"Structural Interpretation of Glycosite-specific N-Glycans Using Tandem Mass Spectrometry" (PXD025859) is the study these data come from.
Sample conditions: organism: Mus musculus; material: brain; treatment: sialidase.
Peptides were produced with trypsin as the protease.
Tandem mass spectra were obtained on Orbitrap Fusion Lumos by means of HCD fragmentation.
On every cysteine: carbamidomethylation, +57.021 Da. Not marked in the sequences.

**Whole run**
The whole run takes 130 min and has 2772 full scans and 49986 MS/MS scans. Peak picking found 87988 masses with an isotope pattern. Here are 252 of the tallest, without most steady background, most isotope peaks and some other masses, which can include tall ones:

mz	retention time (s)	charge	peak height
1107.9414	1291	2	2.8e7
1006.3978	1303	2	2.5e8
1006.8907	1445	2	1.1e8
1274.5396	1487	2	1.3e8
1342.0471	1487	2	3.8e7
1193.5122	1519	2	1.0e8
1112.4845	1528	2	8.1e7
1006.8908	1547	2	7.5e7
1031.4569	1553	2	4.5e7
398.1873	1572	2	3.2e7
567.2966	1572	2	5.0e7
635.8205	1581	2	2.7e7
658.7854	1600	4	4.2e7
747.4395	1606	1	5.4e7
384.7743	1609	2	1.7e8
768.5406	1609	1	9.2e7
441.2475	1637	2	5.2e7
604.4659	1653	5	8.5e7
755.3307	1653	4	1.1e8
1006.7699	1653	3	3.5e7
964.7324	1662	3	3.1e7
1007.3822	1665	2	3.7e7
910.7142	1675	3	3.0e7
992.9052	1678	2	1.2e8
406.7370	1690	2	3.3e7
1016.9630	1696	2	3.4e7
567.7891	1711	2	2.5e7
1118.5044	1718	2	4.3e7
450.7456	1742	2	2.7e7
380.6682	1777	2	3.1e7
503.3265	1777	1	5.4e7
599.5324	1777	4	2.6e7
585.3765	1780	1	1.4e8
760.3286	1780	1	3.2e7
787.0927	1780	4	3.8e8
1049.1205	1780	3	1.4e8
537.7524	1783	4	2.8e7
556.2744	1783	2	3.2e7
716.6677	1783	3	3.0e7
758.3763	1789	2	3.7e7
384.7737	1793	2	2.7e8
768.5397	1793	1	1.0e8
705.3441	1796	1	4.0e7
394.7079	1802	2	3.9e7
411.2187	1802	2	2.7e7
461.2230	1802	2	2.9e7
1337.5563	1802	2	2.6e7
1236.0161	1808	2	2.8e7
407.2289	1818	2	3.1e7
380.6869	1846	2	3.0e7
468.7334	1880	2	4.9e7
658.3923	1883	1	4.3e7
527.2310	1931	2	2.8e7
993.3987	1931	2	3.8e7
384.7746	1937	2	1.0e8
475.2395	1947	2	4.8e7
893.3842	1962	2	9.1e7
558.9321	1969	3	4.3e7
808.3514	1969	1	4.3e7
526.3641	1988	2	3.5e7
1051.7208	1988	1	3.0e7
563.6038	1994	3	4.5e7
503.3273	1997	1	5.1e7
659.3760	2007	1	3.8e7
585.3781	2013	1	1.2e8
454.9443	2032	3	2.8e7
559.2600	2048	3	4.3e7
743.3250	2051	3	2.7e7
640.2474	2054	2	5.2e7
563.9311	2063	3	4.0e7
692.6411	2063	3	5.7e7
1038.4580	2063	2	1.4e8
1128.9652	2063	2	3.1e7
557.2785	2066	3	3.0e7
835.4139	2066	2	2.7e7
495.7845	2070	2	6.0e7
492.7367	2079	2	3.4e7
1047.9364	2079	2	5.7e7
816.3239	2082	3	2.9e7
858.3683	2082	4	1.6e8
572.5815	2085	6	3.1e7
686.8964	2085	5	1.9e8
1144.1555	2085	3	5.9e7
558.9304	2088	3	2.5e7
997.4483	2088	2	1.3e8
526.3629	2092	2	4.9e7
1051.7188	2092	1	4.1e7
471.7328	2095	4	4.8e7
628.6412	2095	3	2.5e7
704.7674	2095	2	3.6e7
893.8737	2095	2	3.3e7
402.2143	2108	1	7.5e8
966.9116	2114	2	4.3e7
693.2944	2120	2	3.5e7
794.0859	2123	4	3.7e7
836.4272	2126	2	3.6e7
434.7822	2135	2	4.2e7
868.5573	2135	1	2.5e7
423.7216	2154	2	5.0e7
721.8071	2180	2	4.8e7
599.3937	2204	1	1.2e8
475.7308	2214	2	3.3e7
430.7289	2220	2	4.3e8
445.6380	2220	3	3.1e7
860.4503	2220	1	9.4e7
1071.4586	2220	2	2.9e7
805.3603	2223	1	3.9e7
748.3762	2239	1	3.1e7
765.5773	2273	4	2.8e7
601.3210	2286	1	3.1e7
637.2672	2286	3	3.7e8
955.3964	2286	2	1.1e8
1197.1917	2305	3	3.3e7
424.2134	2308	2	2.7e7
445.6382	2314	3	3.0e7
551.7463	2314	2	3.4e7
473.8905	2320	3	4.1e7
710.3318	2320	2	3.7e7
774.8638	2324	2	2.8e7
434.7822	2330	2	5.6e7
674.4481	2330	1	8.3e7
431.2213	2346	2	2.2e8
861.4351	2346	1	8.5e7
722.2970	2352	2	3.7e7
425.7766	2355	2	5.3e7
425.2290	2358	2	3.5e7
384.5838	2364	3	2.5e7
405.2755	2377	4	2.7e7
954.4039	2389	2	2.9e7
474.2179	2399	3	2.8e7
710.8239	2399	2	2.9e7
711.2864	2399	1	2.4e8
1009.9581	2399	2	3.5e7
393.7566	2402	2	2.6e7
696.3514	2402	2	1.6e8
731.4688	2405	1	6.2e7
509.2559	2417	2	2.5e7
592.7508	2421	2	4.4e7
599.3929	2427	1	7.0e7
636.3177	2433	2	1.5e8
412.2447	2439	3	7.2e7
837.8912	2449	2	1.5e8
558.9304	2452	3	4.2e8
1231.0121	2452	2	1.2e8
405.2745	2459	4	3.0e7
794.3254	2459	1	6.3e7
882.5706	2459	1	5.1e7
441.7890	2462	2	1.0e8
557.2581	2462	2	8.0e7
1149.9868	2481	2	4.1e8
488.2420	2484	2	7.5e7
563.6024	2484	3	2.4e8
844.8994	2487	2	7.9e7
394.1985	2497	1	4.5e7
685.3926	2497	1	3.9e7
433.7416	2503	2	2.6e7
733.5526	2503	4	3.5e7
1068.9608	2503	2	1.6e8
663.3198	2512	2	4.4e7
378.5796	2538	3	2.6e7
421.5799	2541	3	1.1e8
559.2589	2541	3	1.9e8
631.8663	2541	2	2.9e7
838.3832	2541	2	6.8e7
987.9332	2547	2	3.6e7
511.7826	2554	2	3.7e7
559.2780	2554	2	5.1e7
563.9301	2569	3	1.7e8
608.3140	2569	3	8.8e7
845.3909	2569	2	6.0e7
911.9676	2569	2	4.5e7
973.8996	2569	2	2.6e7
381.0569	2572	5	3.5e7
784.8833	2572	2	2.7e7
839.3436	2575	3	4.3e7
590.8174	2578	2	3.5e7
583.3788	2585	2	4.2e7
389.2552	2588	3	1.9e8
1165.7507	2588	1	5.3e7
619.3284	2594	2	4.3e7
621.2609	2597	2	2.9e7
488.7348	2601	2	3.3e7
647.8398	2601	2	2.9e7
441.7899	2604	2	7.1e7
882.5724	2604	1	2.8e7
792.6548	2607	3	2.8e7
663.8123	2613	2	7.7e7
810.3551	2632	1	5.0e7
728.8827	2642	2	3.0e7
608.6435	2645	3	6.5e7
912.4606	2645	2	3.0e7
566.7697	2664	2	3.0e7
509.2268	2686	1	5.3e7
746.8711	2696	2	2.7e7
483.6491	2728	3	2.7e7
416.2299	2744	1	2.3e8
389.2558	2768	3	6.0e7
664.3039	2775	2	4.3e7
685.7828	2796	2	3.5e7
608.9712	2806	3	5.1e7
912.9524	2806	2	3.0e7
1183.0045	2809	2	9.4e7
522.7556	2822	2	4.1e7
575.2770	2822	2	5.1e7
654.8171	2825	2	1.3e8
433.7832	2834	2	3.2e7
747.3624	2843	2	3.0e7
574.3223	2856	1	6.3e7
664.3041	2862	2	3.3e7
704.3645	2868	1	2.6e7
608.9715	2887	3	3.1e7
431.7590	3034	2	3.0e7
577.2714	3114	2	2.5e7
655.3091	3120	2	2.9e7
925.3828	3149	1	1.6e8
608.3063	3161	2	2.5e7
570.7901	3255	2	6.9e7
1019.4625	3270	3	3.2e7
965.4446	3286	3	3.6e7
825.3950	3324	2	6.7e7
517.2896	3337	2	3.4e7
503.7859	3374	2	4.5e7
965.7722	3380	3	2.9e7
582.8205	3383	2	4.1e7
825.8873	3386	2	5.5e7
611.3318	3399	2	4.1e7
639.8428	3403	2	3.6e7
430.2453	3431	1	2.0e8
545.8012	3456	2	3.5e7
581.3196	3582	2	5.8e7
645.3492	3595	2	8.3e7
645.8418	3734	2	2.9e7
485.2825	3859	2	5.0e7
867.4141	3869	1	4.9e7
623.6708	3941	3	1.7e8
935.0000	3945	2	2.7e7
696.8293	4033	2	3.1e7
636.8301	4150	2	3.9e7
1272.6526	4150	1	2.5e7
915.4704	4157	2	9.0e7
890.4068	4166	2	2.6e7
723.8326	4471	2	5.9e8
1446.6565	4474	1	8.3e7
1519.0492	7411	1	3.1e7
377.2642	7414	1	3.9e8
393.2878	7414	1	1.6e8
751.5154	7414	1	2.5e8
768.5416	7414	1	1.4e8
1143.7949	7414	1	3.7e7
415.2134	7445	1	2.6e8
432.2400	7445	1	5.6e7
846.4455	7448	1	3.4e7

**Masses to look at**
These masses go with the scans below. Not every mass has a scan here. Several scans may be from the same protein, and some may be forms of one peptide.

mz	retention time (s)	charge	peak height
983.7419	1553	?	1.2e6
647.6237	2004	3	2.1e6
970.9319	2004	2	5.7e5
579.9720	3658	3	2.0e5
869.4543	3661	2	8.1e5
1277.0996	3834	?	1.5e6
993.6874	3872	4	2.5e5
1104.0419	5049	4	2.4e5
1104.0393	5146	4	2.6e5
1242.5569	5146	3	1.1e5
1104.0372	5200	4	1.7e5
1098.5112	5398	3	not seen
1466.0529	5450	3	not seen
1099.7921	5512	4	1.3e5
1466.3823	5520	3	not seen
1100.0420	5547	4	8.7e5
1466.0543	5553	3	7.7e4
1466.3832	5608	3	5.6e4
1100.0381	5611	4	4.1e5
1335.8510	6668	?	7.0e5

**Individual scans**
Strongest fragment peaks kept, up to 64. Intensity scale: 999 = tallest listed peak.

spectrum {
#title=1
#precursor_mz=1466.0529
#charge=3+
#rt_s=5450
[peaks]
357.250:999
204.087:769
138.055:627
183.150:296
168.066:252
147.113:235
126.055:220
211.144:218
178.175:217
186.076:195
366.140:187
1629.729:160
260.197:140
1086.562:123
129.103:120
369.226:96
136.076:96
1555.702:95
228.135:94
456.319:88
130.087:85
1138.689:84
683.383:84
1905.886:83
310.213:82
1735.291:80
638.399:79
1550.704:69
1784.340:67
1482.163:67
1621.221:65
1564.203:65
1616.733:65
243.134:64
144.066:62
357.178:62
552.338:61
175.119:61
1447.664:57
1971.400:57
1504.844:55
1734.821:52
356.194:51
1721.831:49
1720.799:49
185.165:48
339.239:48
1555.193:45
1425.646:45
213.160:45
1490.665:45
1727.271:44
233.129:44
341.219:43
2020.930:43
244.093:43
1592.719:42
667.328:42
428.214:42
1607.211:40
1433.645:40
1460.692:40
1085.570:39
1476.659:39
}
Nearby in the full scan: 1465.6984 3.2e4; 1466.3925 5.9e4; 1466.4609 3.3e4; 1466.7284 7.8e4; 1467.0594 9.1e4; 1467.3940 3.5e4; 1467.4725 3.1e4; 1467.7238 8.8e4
Assignment: LNQ(deam)ATVTSNRPGLFYGQCSEICGSNHSFMPIVLEMVPLK 75% or LN(deam)QATVTSNRPGLFYGQCSEICGSNHSFMPIVLEMVPLK 5%
The site of the modification is ambiguous.
Source protein: Cytochrome c oxidase subunit 2 (Mtco2, P00405), if the peptide is right
Assigned peaks, assuming the first: y1 (147.113), y2 (260.197), y3 (357.250), y4 (456.319), y10 (1138.689), b2 (228.135), b3 (357.178), b4 (428.214), b10 (1086.562), b27(2+) (1490.665), b28(2+) (1564.203), b29(2+) (1629.729), b32(2+) (1784.340), y1-18 (129.103), y1-17 (130.087), y3-18 (339.239), b27-17(2+) (1482.163), b28-18(2+) (1555.193), b28-17(2+) (1555.702), b29-17(2+) (1621.221), int. PIV (310.213), int. PIVLE (552.338), int. PIVLEM (683.383), imm Y (136.076)

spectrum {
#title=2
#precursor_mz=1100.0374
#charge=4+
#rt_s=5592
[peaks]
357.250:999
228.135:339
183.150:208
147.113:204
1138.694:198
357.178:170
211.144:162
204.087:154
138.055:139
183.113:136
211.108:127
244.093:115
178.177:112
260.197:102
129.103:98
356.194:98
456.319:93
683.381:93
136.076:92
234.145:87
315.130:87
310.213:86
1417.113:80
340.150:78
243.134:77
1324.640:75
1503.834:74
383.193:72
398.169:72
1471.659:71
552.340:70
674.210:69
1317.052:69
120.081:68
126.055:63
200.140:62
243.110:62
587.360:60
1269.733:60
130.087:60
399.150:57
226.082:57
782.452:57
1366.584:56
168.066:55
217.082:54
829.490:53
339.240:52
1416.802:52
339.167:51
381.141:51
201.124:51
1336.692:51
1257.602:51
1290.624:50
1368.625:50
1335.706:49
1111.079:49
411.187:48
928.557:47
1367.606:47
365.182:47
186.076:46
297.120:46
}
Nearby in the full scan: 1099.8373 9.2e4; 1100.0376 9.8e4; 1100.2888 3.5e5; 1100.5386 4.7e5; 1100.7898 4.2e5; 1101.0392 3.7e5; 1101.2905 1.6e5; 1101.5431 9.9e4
Assignment: LNQ(deam)ATVTSNRPGLFYGQ(deam)CSEICGSNHSFMPIVLEMVPLK 35% or LNQ(deam)ATVTSNRPGLFYGQCSEICGSN(deam)HSFMPIVLEMVPLK 20% or LNQ(deam)ATVTSN(deam)RPGLFYGQCSEICGSNHSFMPIVLEMVPLK 10% or LNQ(deam)ATVTSNRPGLFYGQCSEICGSNHSFMPIVLEMVPLK via the M+1 peak 5%
Source protein: Cytochrome c oxidase subunit 2 (Mtco2, P00405), if the peptide is right
Assigned peaks, assuming the first: y1 (147.113), y2 (260.197), y3 (357.250), y4 (456.319), y5 (587.360), y7 (829.490), y8 (928.557), y10 (1138.694), y11 (1269.733), y12 (1416.802), y13 (1503.834), b2 (228.135), b3 (357.178), y1-18 (129.103), y1-17 (130.087), y3-18 (339.240), b2-17 (211.108), b3-18 (339.167), b3-17 (340.150), b4-17 (411.187), b13-18 (1335.706), b13-17 (1336.692), a2 (200.140), int. TV-18 (183.113), int. PI-28 (183.150), int. TV (201.124), int. PI (211.144), int. SE (217.082), int. EI (243.134), int. NQ(deam) (244.093), int. PIV (310.213), int. NQ(deam)A (315.130), int. PIVLE (552.340), int. PIVLEM (683.381), imm F (120.081), imm Y (136.076)

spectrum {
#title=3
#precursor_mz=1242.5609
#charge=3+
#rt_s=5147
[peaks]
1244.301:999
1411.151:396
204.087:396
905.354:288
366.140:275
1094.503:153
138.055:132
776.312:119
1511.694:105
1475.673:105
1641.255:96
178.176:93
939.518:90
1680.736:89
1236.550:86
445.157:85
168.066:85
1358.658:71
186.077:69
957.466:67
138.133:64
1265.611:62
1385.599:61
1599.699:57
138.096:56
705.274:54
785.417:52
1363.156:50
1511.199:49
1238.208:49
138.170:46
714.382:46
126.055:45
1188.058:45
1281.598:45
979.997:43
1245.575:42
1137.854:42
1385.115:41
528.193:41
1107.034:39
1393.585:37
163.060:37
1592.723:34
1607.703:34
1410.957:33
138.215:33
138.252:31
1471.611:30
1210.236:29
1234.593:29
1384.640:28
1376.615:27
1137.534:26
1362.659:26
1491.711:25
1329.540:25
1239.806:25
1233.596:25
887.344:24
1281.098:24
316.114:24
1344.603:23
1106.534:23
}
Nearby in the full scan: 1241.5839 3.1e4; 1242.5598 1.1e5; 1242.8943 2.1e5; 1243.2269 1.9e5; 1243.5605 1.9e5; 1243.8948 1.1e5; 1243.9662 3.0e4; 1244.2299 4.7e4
Assignment: AEDEPYAEPYADYGGLQEHVYEEIGDAPELEAR 90%
Source protein: Amyloid-beta A4 precursor protein-binding family A member 1 (Apba1, B2RUJ5)
Assigned peaks: y6 (714.382), y7 (785.417), y9 (957.466), y13 (1491.711), y20(2+) (1106.534), y21(2+) (1188.058), y22(2+) (1245.575), y23(2+) (1281.098), y25(2+) (1411.151), y26(2+) (1475.673), y27(2+) (1511.199), y28(2+) (1592.723), y29(2+) (1641.255), b3 (316.114), b4 (445.157), b6 (705.274), b7 (776.312), b8 (905.354), b8-18 (887.344), parent-18(3+) (1236.550), y20(2+) 13C (1107.034), y23(2+) 13C (1281.598), y27(2+) 13C (1511.694)

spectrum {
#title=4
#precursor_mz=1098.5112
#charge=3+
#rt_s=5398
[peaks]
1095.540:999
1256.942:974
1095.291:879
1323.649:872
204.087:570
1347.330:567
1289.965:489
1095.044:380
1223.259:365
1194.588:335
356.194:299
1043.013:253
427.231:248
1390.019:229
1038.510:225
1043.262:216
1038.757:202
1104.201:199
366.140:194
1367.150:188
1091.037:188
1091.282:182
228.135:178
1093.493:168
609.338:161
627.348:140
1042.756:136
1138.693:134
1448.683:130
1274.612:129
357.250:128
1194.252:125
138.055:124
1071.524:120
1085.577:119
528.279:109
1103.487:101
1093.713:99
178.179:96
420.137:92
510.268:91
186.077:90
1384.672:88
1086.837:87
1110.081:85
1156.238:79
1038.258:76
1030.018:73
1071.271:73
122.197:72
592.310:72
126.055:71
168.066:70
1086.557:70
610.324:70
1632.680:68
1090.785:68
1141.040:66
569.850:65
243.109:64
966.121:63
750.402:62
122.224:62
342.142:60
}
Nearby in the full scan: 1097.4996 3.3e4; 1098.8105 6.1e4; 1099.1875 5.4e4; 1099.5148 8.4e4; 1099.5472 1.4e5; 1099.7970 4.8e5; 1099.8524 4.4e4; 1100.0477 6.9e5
Assignment: GLFY(ph)GQCSEICGSNHSFMPIVLEMVPLK 85%
Source protein: Cytochrome c oxidase subunit 2 (Mtco2, P00405)
Assigned peaks: y3 (357.250), y10 (1138.693), y10(2+) (569.850), y18(2+) (1030.018), y19(2+) (1086.557), y21(2+) (1194.588), y22(2+) (1274.612), y24(2+) (1367.150)

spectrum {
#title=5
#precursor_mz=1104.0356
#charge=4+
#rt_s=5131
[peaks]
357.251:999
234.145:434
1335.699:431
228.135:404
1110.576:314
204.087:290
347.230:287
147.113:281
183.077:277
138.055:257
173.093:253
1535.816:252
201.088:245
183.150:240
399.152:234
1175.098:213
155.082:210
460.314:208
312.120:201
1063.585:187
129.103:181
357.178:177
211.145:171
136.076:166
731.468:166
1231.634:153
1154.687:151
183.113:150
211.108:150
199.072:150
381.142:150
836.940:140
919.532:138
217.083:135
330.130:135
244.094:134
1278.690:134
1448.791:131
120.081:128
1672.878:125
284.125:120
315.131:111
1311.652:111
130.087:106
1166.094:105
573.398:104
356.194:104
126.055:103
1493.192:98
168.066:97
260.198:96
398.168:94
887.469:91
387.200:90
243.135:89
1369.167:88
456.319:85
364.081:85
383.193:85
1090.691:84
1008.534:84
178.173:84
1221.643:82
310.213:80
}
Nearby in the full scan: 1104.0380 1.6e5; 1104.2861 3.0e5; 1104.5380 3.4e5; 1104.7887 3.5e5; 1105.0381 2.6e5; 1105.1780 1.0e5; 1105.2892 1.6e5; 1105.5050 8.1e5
Assignment: LNQ(deam)ATVTSNRPGLFYGQ(deam)CSEICGSNHSFMPIVLEM(ox)VPLK 15% or LNQ(deam)ATVTSNRPGLFYGQCSEICGSN(deam)HSFMPIVLEM(ox)VPLK 10% or LNQ(deam)ATVTSN(deam)RPGLFYGQCSEICGSNHSFMPIVLEM(ox)VPLK 10% or LNQATVTSNRPGLFYGQ(deam)CSEICGSN(deam)HSFMPIVLEM(ox)VPLK 10%
The site of the modification is ambiguous.
Source protein: Cytochrome c oxidase subunit 2 (Mtco2, P00405), if the peptide is right
Assigned peaks, assuming the first: y1 (147.113), y2 (260.198), y3 (357.251), y4 (456.319), y10 (1154.687), b2 (228.135), b3 (357.178), y1-18 (129.103), y1-17 (130.087), y10-64 (1090.691), b2-17 (211.108), b13-18 (1335.699), int. PIV (310.213), int. NQ(deam)A (315.131), imm F (120.081), imm Y (136.076)

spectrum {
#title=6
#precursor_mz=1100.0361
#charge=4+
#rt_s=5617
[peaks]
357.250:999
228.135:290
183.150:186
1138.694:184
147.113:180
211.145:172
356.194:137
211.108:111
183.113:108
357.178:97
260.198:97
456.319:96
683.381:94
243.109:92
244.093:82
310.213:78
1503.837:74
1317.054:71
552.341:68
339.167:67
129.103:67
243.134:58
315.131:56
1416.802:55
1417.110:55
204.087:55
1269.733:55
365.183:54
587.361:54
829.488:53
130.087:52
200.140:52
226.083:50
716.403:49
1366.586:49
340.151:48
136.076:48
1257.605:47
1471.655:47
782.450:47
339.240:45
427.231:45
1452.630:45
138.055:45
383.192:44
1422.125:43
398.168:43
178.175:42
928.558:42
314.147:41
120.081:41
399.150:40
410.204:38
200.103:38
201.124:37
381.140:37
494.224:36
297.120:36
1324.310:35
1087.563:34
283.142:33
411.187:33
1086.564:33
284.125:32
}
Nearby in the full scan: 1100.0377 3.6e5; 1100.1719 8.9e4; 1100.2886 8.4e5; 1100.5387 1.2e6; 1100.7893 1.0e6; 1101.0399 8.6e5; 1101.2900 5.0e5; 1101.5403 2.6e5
Assignment: LNQATVTSN(deam)RPGLFYGQ(deam)CSEICGSNHSFMPIVLEMVPLK 20% or LNQATVTSN(deam)RPGLFYGQCSEICGSNHSFMPIVLEMVPLK via the M+1 peak 15% or LNQATVTSN(deam)RPGLFYGQCSEICGSN(deam)HSFMPIVLEMVPLK 10% or LNQATVTSNR(cit)PGLFYGQ(deam)CSEICGSNHSFMPIVLEMVPLK 5%
Source protein: Cytochrome c oxidase subunit 2 (Mtco2, P00405), if the peptide is right
Assigned peaks, assuming the first: y1 (147.113), y2 (260.198), y3 (357.250), y4 (456.319), y5 (587.361), y6 (716.403), y7 (829.488), y8 (928.558), y10 (1138.694), y11 (1269.733), y12 (1416.802), y13 (1503.837), y33(3+) (1257.605), y35(3+) (1324.310), b2 (228.135), b3 (356.194), b4 (427.231), b10 (1086.564), y1-18 (129.103), y1-17 (130.087), y3-18 (339.240), b2-17 (211.108), b3-17 (339.167), b4-17 (410.204), a2 (200.140), int. TV-18 (183.113), int. PI-28 (183.150), int. QA (200.103), int. TV (201.124), int. PI (211.145), int. NQ (243.109), int. EI (243.134), int. PIV (310.213), int. NQA (314.147), int. PIVLE (552.341), int. PIVLEM (683.381), imm F (120.081), imm Y (136.076), b10 13C (1087.563)

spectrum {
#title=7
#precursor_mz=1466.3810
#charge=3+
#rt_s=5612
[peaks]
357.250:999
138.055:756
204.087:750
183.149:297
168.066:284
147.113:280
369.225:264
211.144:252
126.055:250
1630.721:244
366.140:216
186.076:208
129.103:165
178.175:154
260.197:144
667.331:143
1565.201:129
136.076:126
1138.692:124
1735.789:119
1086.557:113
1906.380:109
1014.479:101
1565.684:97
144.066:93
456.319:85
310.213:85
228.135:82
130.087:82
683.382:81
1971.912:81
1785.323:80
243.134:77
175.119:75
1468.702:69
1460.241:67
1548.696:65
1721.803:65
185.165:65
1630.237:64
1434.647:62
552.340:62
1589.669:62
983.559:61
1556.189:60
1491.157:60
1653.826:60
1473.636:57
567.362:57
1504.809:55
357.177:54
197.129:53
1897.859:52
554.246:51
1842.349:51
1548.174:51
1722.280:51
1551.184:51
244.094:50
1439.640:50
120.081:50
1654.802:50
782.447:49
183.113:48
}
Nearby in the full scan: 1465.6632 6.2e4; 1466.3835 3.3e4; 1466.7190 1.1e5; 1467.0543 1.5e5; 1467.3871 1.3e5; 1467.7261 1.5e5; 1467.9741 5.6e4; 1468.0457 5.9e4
Assignment: LNQ(deam)ATVTSNRPGLFYGQ(deam)CSEICGSNHSFMPIVLEMVPLK 25% or LNQ(deam)ATVTSNRPGLFYGQCSEICGSN(deam)HSFMPIVLEMVPLK 20% or LNQ(deam)ATVTSN(deam)RPGLFYGQCSEICGSNHSFMPIVLEMVPLK 5%
The site of the modification is ambiguous.
Source protein: Cytochrome c oxidase subunit 2 (Mtco2, P00405), if the peptide is right
Assigned peaks, assuming the first: y1 (147.113), y2 (260.197), y3 (357.250), y4 (456.319), y10 (1138.692), b2 (228.135), b3 (357.177), b10 (1086.557), b27(2+) (1491.157), y1-18 (129.103), y1-17 (130.087), b28-17(2+) (1556.189), int. PIV (310.213), int. PIVLE (552.340), int. PIVLEM (683.382), imm F (120.081), imm Y (136.076)

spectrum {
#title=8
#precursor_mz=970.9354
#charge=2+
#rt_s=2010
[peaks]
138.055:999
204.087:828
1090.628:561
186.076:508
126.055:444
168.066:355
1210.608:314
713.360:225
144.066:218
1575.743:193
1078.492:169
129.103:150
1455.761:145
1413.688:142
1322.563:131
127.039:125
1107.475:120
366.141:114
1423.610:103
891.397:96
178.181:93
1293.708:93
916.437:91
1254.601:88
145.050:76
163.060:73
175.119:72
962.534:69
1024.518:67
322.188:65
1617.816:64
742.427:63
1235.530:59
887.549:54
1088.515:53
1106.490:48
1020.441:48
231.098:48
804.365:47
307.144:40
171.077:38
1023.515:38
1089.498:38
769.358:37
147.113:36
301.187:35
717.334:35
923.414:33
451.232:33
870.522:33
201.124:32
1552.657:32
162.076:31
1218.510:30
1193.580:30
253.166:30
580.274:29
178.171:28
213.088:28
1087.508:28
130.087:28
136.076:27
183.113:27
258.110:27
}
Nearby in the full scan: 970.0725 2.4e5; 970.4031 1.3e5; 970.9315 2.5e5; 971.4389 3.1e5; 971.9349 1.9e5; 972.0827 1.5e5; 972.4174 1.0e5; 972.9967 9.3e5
Assignment: LSSTETSQSQ(deam)SSHEEFR 90%
Source protein: Connector enhancer of kinase suppressor of ras 2 (Cnksr2, Q80YA9)
Assigned peaks: y1 (175.119), y2 (322.188), y3 (451.232), y4 (580.274), y5 (717.334), y6 (804.365), y7 (891.397), y8 (1020.441), y9 (1107.475), y10 (1235.530), y11 (1322.563), y12 (1423.610), y13 (1552.657), b2 (201.124), y10-17 (1218.510), b2-18 (183.113)

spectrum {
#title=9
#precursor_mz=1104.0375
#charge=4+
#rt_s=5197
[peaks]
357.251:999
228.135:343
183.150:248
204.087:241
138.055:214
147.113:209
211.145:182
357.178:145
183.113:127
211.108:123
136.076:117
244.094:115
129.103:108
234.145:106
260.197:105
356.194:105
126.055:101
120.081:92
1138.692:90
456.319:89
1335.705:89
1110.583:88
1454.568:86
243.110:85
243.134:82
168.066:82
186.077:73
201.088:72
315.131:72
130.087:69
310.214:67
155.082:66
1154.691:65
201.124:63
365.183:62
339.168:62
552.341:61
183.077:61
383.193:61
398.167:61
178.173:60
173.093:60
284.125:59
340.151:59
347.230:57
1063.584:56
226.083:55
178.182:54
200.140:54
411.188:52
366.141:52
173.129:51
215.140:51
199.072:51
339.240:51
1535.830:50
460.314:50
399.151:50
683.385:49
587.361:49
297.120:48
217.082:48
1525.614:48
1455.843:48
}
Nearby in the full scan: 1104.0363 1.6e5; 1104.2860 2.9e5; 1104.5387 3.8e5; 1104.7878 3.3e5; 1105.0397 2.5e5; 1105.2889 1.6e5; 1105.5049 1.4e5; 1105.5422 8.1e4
Assignment: LNQ(deam)ATVTSNRPGLFYGQ(deam)CSEICGSNHSFM(ox)PIVLEMVPLK 20% or LNQ(deam)ATVTSNRPGLFYGQCSEICGSN(deam)HSFM(ox)PIVLEMVPLK 10% or LNQ(deam)ATVTSN(deam)RPGLFYGQCSEICGSNHSFM(ox)PIVLEMVPLK 10% or LNQ(deam)ATVTSNRPGLFYGQCSEICGSNHSFM(ox)PIVLEMVPLK via the M+1 peak 5%
Source protein: Cytochrome c oxidase subunit 2 (Mtco2, P00405), if the peptide is right
Assigned peaks, assuming the first: y1 (147.113), y2 (260.197), y3 (357.251), y4 (456.319), y5 (587.361), y10 (1138.692), b2 (228.135), b3 (357.178), y1-18 (129.103), y1-17 (130.087), y3-18 (339.240), b2-17 (211.108), b3-18 (339.168), b3-17 (340.151), b4-17 (411.188), b13-18 (1335.705), a2 (200.140), int. PG (155.082), int. AT (173.093), int. TV-28 (173.129), int. TV-18 (183.113), int. PI-28 (183.150), int. SE-18 (199.072), int. Q(deam)A (201.088), int. TV (201.124), int. PI (211.145), int. EI-28 (215.140), int. SE (217.082), int. EI (243.134), int. NQ(deam) (244.094), int. PIV (310.214), int. NQ(deam)A (315.131), int. PIVLE (552.341), int. PIVLEM (683.385), imm F (120.081), imm Y (136.076)

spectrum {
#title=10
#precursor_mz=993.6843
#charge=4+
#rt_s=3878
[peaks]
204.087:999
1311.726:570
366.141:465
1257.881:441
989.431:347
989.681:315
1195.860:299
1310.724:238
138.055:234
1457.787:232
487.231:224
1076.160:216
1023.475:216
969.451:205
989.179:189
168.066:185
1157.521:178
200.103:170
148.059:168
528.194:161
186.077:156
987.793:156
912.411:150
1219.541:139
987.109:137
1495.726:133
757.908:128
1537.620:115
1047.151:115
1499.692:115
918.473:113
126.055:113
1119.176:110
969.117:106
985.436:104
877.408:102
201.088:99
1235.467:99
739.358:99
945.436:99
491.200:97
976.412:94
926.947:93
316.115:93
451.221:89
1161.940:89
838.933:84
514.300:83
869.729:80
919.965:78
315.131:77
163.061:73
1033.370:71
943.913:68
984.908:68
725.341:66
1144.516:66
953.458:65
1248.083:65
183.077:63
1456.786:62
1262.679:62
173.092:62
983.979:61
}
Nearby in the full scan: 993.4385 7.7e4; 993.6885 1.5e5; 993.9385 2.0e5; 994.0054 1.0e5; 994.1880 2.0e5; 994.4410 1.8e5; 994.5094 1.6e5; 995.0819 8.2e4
Assignment: AQDADDESAYAVQ(deam)YRPEAEEYTEQ(deam)AEAEHVEAAQR 15% or AQDADDESAYAVQ(deam)YRPEAEEYTEQAEAEHVEAAQ(deam)R 15% or AQDADDESAYAVQYRPEAEEYTEQ(deam)AEAEHVEAAQR via the M+1 peak 10%
Source protein: Amyloid-beta A4 precursor protein-binding family A member 1 (Apba1, B2RUJ5), if the peptide is right
Assigned peaks, assuming the first: y20(2+) (1144.516), y22(3+) (869.729), y25(3+) (969.451), y33(4+) (943.913), b2 (200.103), b3 (315.131), b2-17 (183.077), parent-18(4+) (989.179), parent-17(4+) (989.431), parent-17(4+) 13C (989.681)

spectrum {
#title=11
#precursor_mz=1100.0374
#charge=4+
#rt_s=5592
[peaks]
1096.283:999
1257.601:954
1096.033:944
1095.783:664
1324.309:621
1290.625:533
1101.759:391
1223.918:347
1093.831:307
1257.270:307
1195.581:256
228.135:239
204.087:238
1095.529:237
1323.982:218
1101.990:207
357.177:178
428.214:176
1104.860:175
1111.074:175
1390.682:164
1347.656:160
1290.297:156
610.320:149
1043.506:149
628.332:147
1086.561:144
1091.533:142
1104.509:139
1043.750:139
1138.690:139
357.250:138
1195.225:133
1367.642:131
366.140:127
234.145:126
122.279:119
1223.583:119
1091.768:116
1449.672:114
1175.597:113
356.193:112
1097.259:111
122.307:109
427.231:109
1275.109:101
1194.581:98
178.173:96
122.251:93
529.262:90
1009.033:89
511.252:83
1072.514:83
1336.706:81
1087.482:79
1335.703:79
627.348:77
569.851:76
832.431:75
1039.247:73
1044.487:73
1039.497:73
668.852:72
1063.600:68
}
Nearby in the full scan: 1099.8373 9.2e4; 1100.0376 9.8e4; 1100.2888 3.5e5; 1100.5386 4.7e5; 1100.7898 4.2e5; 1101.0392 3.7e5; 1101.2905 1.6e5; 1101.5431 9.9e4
Assignment: LNQ(deam)ATVTSNRPGLFYGQCSEICGSN(deam)HSFMPIVLEMVPLK 45% or LNQ(deam)ATVTSNRPGLFYGQ(deam)CSEICGSNHSFMPIVLEMVPLK 35%
The site of the modification is ambiguous.
Source protein: Cytochrome c oxidase subunit 2 (Mtco2, P00405), if the peptide is right
Assigned peaks, assuming the first: y3 (357.250), y10 (1138.690), y10(2+) (569.851), y22(2+) (1275.109), y24(2+) (1367.642), y29(3+) (1104.509), y31(3+) (1194.581), y32(3+) (1223.583), y33(3+) (1257.270), y34(3+) (1290.297), y35(3+) (1323.982), y36(3+) (1347.656), y37(3+) (1390.682), b2 (228.135), b3 (357.177), b4 (428.214), b5 (529.262), b6 (628.332), b10 (1086.561), b15(2+) (832.431), b5-18 (511.252), b6-18 (610.320), b13-18 (1335.703), b13-17 (1336.706), b13-17(2+) (668.852), b19-18(2+) (1039.497), parent-18(4+) (1095.529), parent-17(4+) (1095.783), parent-17(4+) 13C (1096.033), parent-17(4+) 13C2 (1096.283), y32(3+) 13C (1223.918), y33(3+) 13C (1257.601), y34(3+) 13C (1290.625), y35(3+) 13C (1324.309)

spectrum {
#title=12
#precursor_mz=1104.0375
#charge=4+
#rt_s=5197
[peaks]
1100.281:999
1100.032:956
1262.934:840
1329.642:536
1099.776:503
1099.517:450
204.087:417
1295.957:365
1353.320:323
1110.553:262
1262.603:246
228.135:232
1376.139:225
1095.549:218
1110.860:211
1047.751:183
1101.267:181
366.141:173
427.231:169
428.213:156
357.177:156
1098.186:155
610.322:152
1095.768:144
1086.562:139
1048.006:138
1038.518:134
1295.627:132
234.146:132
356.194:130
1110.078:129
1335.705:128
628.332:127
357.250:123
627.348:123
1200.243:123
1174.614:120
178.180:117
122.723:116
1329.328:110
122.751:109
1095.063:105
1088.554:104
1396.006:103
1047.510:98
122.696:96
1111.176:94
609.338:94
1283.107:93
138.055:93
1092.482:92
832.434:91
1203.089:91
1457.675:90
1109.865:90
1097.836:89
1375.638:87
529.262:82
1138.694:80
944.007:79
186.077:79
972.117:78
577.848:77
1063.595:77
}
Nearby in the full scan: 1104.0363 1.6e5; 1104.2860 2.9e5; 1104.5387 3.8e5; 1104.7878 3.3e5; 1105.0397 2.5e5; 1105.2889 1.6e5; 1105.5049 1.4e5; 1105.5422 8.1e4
Assignment: LNQ(deam)ATVTSNRPGLFYGQCSEICGSN(deam)HSFM(ox)PIVLEMVPLK 35% or LNQATVTSN(deam)RPGLFYGQCSEICGSN(deam)HSFM(ox)PIVLEMVPLK 15% or LNQATVTSNRPGLFYGQ(deam)CSEICGSN(deam)HSFM(ox)PIVLEMVPLK 15% or LNQATVTSNRPGLFYGQCSEICGSN(deam)HSFM(ox)PIVLEMVPLK via the M+1 peak 10%
Source protein: Cytochrome c oxidase subunit 2 (Mtco2, P00405), if the peptide is right
Assigned peaks, assuming the first: y3 (357.250), y10 (1138.694), y18(2+) (1038.518), y19(2+) (1095.063), y21(2+) (1203.089), y22(2+) (1283.107), y24(2+) (1375.638), y29(3+) (1109.865), y33(3+) (1262.603), y34(3+) (1295.627), y35(3+) (1329.328), y37(3+) (1396.006), b2 (228.135), b3 (357.177), b4 (428.213), b5 (529.262), b6 (628.332), b10 (1086.562), b15(2+) (832.434), b29(3+) (1092.482), b6-18 (610.322), b13-18 (1335.705), parent-18(4+) (1099.517), parent-17(4+) (1099.776), parent-17(4+) 13C (1100.032), parent-17(4+) 13C2 (1100.281), y33(3+) 13C (1262.934), y34(3+) 13C (1295.957), y24(2+) 13C (1376.139)

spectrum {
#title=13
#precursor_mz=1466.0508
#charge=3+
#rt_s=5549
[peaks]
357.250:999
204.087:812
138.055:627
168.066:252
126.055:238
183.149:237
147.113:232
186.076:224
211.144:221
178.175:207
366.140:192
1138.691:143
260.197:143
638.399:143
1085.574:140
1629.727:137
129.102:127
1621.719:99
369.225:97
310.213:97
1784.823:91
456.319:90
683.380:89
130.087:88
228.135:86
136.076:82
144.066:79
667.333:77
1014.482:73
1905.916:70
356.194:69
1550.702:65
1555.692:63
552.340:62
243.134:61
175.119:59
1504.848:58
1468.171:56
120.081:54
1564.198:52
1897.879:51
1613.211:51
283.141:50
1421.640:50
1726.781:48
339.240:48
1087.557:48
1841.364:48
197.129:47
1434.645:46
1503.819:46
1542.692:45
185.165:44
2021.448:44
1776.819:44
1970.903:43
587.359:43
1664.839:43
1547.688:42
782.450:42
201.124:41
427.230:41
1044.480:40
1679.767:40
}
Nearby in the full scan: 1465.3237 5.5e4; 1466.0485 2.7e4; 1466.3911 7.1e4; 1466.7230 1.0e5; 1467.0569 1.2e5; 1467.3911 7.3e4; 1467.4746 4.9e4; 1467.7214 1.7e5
Assignment: LNQATVTSNRPGLFYGQ(deam)CSEICGSNHSFMPIVLEMVPLK 45% or LNQATVTSNRPGLFYGQCSEICGSN(deam)HSFMPIVLEMVPLK 30%
The site of the modification is ambiguous.
Source protein: Cytochrome c oxidase subunit 2 (Mtco2, P00405), if the peptide is right
Assigned peaks, assuming the first: y1 (147.113), y2 (260.197), y3 (357.250), y4 (456.319), y5 (587.359), y10 (1138.691), b2 (228.135), b3 (356.194), b4 (427.230), b10 (1085.574), b28(2+) (1564.198), b29(2+) (1629.727), b35(2+) (1970.903), y1-18 (129.102), y1-17 (130.087), y3-18 (339.240), b28-17(2+) (1555.692), int. PIV (310.213), int. PIVLE (552.340), int. PIVLEM (683.380), imm F (120.081), imm Y (136.076)

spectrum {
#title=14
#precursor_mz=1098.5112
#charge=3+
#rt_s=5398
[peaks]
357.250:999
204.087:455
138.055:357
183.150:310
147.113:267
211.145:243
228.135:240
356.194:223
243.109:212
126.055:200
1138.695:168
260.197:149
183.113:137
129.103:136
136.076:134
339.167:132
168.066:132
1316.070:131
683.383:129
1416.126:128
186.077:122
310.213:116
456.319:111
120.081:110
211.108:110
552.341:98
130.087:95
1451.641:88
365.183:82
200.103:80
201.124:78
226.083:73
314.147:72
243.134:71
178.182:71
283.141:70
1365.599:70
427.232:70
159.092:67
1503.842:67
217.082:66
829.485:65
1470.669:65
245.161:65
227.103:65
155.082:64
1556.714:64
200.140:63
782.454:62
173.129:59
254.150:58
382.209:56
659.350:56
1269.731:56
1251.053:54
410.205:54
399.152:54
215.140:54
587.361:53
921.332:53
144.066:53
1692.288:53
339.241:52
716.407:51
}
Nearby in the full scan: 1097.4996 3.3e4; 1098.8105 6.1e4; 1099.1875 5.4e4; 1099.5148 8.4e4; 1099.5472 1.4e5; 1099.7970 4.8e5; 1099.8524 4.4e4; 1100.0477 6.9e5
Assignment: GLFYGQCSEICGS(ph)NHSFMPIVLEMVPLK 35% or GLFYGQCS(ph)EICGSNHSFMPIVLEMVPLK 30% or GLFY(ph)GQCSEICGSNHSFMPIVLEMVPLK 20% or GLFYGQCSEICGSNHS(ph)FMPIVLEMVPLK 5%
The site of the modification is ambiguous.
Source protein: Cytochrome c oxidase subunit 2 (Mtco2, P00405)
Assigned peaks, assuming the first: y1 (147.113), y2 (260.197), y3 (357.250), y4 (456.319), y5 (587.361), y6 (716.407), y7 (829.485), y10 (1138.695), y11 (1269.731), y13 (1503.842), y1-18 (129.103), y1-17 (130.087), y3-18 (339.241), int. PIV (310.213), int. PIVLE (552.341), int. PIVLEM (683.383), imm F (120.081), imm Y (136.076)

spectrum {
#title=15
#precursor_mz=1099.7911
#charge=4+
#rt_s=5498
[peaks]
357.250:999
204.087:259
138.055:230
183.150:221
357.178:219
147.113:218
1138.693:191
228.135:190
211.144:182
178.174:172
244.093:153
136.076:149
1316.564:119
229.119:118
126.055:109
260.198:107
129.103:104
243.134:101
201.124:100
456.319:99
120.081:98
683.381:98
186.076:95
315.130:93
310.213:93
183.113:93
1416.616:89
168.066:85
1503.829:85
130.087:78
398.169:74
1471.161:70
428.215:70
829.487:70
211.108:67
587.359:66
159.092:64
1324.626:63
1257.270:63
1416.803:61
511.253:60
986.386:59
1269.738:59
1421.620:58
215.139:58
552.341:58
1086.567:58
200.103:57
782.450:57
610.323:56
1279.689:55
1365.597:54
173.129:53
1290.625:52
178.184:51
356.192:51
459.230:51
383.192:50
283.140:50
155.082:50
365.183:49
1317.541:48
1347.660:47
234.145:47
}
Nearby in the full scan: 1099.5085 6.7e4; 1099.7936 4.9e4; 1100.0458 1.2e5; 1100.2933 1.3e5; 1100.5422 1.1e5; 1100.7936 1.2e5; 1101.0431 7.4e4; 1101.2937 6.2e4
Assignment: LNQ(deam)ATVTSNRPGLFYGQCSEICGSNHSFMPIVLEMVPLK 80% or LN(deam)QATVTSNRPGLFYGQCSEICGSNHSFMPIVLEMVPLK 5%
The site of the modification is ambiguous.
Source protein: Cytochrome c oxidase subunit 2 (Mtco2, P00405)
Assigned peaks, assuming the first: y1 (147.113), y2 (260.198), y3 (357.250), y4 (456.319), y5 (587.359), y7 (829.487), y10 (1138.693), y11 (1269.738), y12 (1416.803), y13 (1503.829), b2 (228.135), b3 (357.178), b4 (428.215), y1-18 (129.103), y1-17 (130.087), b2-17 (211.108), b5-18 (511.253), b6-18 (610.323), int. PG (155.082), int. TV-28 (173.129), int. TV-18 (183.113), int. PI-28 (183.150), int. TV (201.124), int. PI (211.144), int. EI-28 (215.139), int. EI (243.134), int. NQ(deam) (244.093), int. PIV (310.213), int. NQ(deam)A (315.130), int. TSNR (459.230), int. PIVLE (552.341), int. PIVLEM (683.381), imm F (120.081), imm Y (136.076)

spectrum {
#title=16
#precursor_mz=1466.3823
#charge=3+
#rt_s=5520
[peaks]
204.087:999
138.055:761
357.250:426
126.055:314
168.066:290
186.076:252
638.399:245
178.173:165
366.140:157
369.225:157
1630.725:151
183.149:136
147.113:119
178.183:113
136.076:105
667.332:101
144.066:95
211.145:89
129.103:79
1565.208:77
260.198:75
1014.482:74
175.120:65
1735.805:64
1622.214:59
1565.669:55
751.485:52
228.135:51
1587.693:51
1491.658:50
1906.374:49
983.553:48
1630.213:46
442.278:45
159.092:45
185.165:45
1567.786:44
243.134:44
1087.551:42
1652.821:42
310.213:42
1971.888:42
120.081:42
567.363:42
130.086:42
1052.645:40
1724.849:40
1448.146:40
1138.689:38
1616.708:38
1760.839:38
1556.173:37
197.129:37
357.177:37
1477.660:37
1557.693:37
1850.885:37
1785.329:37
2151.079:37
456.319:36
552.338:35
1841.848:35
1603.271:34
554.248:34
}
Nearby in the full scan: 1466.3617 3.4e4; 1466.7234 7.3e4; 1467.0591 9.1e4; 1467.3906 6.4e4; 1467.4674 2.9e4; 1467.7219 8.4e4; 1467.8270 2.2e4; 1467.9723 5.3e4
Assignment: LNQ(deam)ATVTSN(deam)RPGLFYGQCSEICGSNHSFMPIVLEMVPLK 35% or LNQ(deam)ATVTSNRPGLFYGQ(deam)CSEICGSNHSFMPIVLEMVPLK 10% or LNQ(deam)ATVTSNRPGLFYGQCSEICGSN(deam)HSFMPIVLEMVPLK 5%
The site of the modification is ambiguous.
Source protein: Cytochrome c oxidase subunit 2 (Mtco2, P00405), if the peptide is right
Assigned peaks, assuming the first: y1 (147.113), y2 (260.198), y3 (357.250), y4 (456.319), y10 (1138.689), b2 (228.135), b3 (357.177), b29(2+) (1630.213), y1-18 (129.103), y1-17 (130.086), y30-18(2+) (1724.849), b28-17(2+) (1556.173), imm F (120.081), imm Y (136.076), b29(2+) 13C (1630.725)

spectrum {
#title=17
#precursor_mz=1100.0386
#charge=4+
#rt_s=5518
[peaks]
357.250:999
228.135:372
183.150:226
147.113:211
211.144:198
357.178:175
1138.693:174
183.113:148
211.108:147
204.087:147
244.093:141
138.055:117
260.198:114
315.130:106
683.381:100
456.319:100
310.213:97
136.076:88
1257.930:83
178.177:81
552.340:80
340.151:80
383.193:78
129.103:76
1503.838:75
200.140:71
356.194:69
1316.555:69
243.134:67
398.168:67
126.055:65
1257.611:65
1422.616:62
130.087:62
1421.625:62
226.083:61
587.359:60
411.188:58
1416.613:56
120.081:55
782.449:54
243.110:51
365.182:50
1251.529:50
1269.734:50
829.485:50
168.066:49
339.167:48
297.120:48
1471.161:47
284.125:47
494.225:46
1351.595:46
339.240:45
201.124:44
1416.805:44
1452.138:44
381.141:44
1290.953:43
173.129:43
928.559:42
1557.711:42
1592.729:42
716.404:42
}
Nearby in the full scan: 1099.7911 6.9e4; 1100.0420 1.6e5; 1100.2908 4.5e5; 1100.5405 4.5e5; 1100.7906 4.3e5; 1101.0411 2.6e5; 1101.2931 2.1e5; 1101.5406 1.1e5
Assignment: LNQ(deam)ATVTSNRPGLFYGQ(deam)CSEICGSNHSFMPIVLEMVPLK 30% or LNQ(deam)ATVTSN(deam)RPGLFYGQCSEICGSNHSFMPIVLEMVPLK 20% or LNQ(deam)ATVTSNRPGLFYGQCSEICGSN(deam)HSFMPIVLEMVPLK 20% or LNQ(deam)ATVTSNRPGLFYGQCSEICGSNHSFMPIVLEMVPLK via the M+1 peak 10%
Source protein: Cytochrome c oxidase subunit 2 (Mtco2, P00405), if the peptide is right
Assigned peaks, assuming the first: y1 (147.113), y2 (260.198), y3 (357.250), y4 (456.319), y5 (587.359), y6 (716.404), y7 (829.485), y8 (928.559), y10 (1138.693), y11 (1269.734), y12 (1416.805), y13 (1503.838), b2 (228.135), b3 (357.178), y1-18 (129.103), y1-17 (130.087), y3-18 (339.240), b2-17 (211.108), b3-18 (339.167), b3-17 (340.151), b4-17 (411.188), a2 (200.140), int. TV-28 (173.129), int. TV-18 (183.113), int. PI-28 (183.150), int. TV (201.124), int. PI (211.144), int. EI (243.134), int. NQ(deam) (244.093), int. PIV (310.213), int. NQ(deam)A (315.130), int. PIVLE (552.340), int. PIVLEM (683.381), imm F (120.081), imm Y (136.076)

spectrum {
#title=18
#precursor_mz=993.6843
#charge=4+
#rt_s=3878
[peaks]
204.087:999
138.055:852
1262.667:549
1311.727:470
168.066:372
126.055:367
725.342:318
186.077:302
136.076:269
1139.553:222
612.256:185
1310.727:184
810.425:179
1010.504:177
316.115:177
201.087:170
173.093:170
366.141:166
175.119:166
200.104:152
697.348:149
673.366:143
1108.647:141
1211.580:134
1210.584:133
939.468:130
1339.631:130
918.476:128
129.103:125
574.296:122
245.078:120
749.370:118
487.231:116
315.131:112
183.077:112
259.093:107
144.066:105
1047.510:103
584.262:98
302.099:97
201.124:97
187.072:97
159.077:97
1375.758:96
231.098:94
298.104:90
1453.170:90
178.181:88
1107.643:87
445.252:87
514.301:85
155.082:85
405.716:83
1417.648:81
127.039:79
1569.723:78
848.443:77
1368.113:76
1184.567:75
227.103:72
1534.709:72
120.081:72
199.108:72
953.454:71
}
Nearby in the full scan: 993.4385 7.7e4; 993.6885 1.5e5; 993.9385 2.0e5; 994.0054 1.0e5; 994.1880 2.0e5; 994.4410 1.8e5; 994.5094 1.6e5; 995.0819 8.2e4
Assignment: AQDADDESAYAVQYRPEAEEYTEQ(deam)AEAEHVEAAQR via the M+1 peak 60% or AQ(deam)DADDESAYAVQYRPEAEEYTEQ(deam)AEAEHVEAAQR 20%
The extra dalton could be deamidation or an isotope peak.
Source protein: Amyloid-beta A4 precursor protein-binding family A member 1 (Apba1, B2RUJ5), if the peptide is right
Assigned peaks, assuming the first: y1 (175.119), y4 (445.252), y5 (574.296), y6 (673.366), y7 (810.425), y7(2+) (405.716), y8 (939.468), y9 (1010.504), y10 (1139.553), y11 (1210.584), y12 (1339.631), y14 (1569.723), y23(2+) (1368.113), y24(2+) (1417.648), y25(2+) (1453.170), y26(2+) (1534.709), b2 (200.104), b3 (315.131), b2-17 (183.077), b3-17 (298.104), int. DAD (302.099), imm Y (136.076), y11 13C (1211.580)

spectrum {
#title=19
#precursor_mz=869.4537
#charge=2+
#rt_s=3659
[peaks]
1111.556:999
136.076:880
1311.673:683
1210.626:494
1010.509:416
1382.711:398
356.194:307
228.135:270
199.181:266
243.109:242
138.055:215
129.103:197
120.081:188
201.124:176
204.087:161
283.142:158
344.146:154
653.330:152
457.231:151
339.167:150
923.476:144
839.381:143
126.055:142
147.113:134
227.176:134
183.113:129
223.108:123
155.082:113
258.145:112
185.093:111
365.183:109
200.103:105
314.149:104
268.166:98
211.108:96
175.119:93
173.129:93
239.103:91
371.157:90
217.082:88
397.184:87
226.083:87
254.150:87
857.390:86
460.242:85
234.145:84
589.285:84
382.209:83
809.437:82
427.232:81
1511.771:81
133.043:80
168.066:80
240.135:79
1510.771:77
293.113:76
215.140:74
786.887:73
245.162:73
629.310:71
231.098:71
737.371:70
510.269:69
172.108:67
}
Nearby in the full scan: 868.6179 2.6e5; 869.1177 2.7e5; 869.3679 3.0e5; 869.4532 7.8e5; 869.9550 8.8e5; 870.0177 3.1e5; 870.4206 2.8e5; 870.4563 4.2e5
Assignment: LNQATVTSNRPGLFYG 99%
Source protein: Cytochrome c oxidase subunit 2 (Mtco2, P00405)
Assigned peaks: y2 (239.103), y6 (653.330), y7 (809.437), y8 (923.476), y9 (1010.509), y10 (1111.556), y11 (1210.626), y12 (1311.673), y13 (1382.711), y14 (1510.771), b2 (228.135), b3 (356.194), b4 (427.232), b2-17 (211.108), b3-17 (339.167), b5-18 (510.269), int. PG (155.082), int. QA-28 (172.108), int. TV-28 (173.129), int. TV-18 (183.113), int. QA (200.103), int. TV (201.124), int. NQ (243.109), int. PGL (268.166), int. NQA (314.149), imm F (120.081), imm Y (136.076), y14 13C (1511.771)

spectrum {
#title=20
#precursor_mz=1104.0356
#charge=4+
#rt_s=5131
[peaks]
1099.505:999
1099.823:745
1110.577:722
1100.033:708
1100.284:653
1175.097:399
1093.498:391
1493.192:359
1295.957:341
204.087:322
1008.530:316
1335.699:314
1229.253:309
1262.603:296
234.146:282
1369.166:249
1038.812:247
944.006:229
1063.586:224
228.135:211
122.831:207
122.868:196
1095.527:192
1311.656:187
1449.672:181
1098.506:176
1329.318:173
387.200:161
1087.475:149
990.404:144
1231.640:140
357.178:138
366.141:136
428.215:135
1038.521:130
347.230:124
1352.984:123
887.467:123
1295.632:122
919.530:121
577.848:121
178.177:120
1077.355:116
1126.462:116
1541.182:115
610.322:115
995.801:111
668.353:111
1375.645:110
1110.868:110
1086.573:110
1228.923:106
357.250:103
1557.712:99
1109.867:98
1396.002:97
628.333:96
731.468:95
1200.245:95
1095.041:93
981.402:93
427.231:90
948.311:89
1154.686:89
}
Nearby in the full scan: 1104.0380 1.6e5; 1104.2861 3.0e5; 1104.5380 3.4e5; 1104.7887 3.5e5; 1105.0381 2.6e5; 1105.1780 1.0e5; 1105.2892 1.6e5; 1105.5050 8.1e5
Assignment: LNQ(deam)ATVTSNRPGLFYGQCSEICGSN(deam)HSFMPIVLEM(ox)VPLK 70% or LNQ(deam)ATVTSNRPGLFYGQ(deam)CSEICGSNHSFMPIVLEM(ox)VPLK 10%
The site of the modification is ambiguous.
Source protein: Cytochrome c oxidase subunit 2 (Mtco2, P00405), if the peptide is right
Assigned peaks, assuming the first: y3 (357.250), y10 (1154.686), y10(2+) (577.848), y18(2+) (1038.521), y19(2+) (1095.041), y24(2+) (1375.645), y29(3+) (1109.867), y32(3+) (1228.923), y33(3+) (1262.603), y34(3+) (1295.632), y35(3+) (1329.318), y37(3+) (1396.002), b2 (228.135), b3 (357.178), b4 (428.215), b6 (628.333), b10 (1086.573), b6-18 (610.322), b13-18 (1335.699), b13-18(2+) (668.353), y32(3+) 13C (1229.253), y34(3+) 13C (1295.957)

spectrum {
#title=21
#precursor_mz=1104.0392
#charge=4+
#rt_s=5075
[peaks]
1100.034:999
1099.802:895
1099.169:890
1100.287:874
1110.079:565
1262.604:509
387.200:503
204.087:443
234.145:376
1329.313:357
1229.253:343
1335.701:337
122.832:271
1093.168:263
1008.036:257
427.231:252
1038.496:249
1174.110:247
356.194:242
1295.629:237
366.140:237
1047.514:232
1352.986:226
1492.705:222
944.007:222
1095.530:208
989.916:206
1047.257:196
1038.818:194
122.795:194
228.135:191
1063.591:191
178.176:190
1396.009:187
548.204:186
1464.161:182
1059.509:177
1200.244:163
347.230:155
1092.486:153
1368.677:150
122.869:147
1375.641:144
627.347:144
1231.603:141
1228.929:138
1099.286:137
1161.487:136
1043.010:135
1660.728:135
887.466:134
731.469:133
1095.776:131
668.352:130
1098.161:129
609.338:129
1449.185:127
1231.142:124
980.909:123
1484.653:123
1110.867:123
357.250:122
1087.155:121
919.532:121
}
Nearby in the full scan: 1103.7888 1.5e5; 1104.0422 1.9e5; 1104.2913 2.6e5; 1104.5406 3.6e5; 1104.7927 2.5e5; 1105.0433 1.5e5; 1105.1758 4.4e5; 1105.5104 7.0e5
Assignment: LNQATVTSNRPGLFYGQCSEICGSN(deam)HSFMPIVLEM(ox)VPLK via the M+1 peak 35% or LNQATVTSN(deam)RPGLFYGQCSEICGSN(deam)HSFM(ox)PIVLEMVPLK 10% or LNQATVTSN(deam)RPGLFYGQCSEICGSN(deam)HSFMPIVLEM(ox)VPLK 5%
Source protein: Cytochrome c oxidase subunit 2 (Mtco2, P00405), if the peptide is right
Assigned peaks, assuming the first: y3 (357.250), y18(2+) (1038.496), y24(2+) (1375.641), y32(3+) (1228.929), y33(3+) (1262.604), y34(3+) (1295.629), y35(3+) (1329.313), y36(3+) (1352.986), b2 (228.135), b3 (356.194), b4 (427.231), b6 (627.347), b6-18 (609.338), b13-17 (1335.701), b13-17(2+) (668.352), parent-18(4+) (1099.286), y32(3+) 13C (1229.253)

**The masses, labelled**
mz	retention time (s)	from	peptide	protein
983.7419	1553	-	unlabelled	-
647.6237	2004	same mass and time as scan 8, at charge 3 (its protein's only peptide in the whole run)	LSSTETSQSQ(deam)SSHEEFR	Cnksr2 (rests on one peptide)
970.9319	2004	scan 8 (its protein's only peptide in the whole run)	LSSTETSQSQ(deam)SSHEEFR	Cnksr2 (rests on one peptide)
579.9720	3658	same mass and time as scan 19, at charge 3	LNQATVTSNRPGLFYG	Mtco2
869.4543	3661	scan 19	LNQATVTSNRPGLFYG	Mtco2
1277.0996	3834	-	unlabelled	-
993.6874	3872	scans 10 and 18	AQDADDESAYAVQYRPEAEEYTEQ(deam)AEAEHVEAAQR via the M+1 peak (uncertain)	Apba1, if the peptide is right
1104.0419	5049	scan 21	LNQATVTSNRPGLFYGQCSEICGSN(deam)HSFMPIVLEM(ox)VPLK via the M+1 peak (only a guess)	Mtco2, if the peptide is right
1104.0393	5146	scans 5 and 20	LNQ(deam)ATVTSNRPGLFYGQCSEICGSN(deam)HSFMPIVLEM(ox)VPLK (uncertain)	Mtco2, if the peptide is right
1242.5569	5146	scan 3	AEDEPYAEPYADYGGLQEHVYEEIGDAPELEAR	Apba1
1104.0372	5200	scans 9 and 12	LNQ(deam)ATVTSNRPGLFYGQCSEICGSN(deam)HSFM(ox)PIVLEMVPLK (only a guess)	Mtco2, if the peptide is right
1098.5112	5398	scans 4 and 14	GLFY(ph)GQCSEICGSNHSFMPIVLEMVPLK	Mtco2
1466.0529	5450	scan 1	LNQ(deam)ATVTSNRPGLFYGQCSEICGSNHSFMPIVLEMVPLK (uncertain)	Mtco2, if the peptide is right
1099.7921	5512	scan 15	LNQ(deam)ATVTSNRPGLFYGQCSEICGSNHSFMPIVLEMVPLK (site uncertain)	Mtco2
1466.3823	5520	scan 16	LNQ(deam)ATVTSN(deam)RPGLFYGQCSEICGSNHSFMPIVLEMVPLK (only a guess)	Mtco2, if the peptide is right
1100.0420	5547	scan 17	LNQ(deam)ATVTSNRPGLFYGQ(deam)CSEICGSNHSFMPIVLEMVPLK (only a guess)	Mtco2, if the peptide is right
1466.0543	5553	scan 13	LNQATVTSNRPGLFYGQ(deam)CSEICGSNHSFMPIVLEMVPLK (only a guess)	Mtco2, if the peptide is right
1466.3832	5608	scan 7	LNQ(deam)ATVTSNRPGLFYGQ(deam)CSEICGSNHSFMPIVLEMVPLK (only a guess)	Mtco2, if the peptide is right
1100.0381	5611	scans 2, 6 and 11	LNQ(deam)ATVTSNRPGLFYGQCSEICGSN(deam)HSFMPIVLEMVPLK (only a guess)	Mtco2, if the peptide is right
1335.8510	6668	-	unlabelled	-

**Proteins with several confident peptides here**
- Scans 4, 14, 15 and 19: 3 peptides of Cytochrome c oxidase subunit 2 (Mtco2, P00405). These scans cover residues 179-217 of its 227 residues. Scans 1, 2, 5, 6, 7, 9, 11, 12, 13, 16, 17, 20 and 21 may belong here too.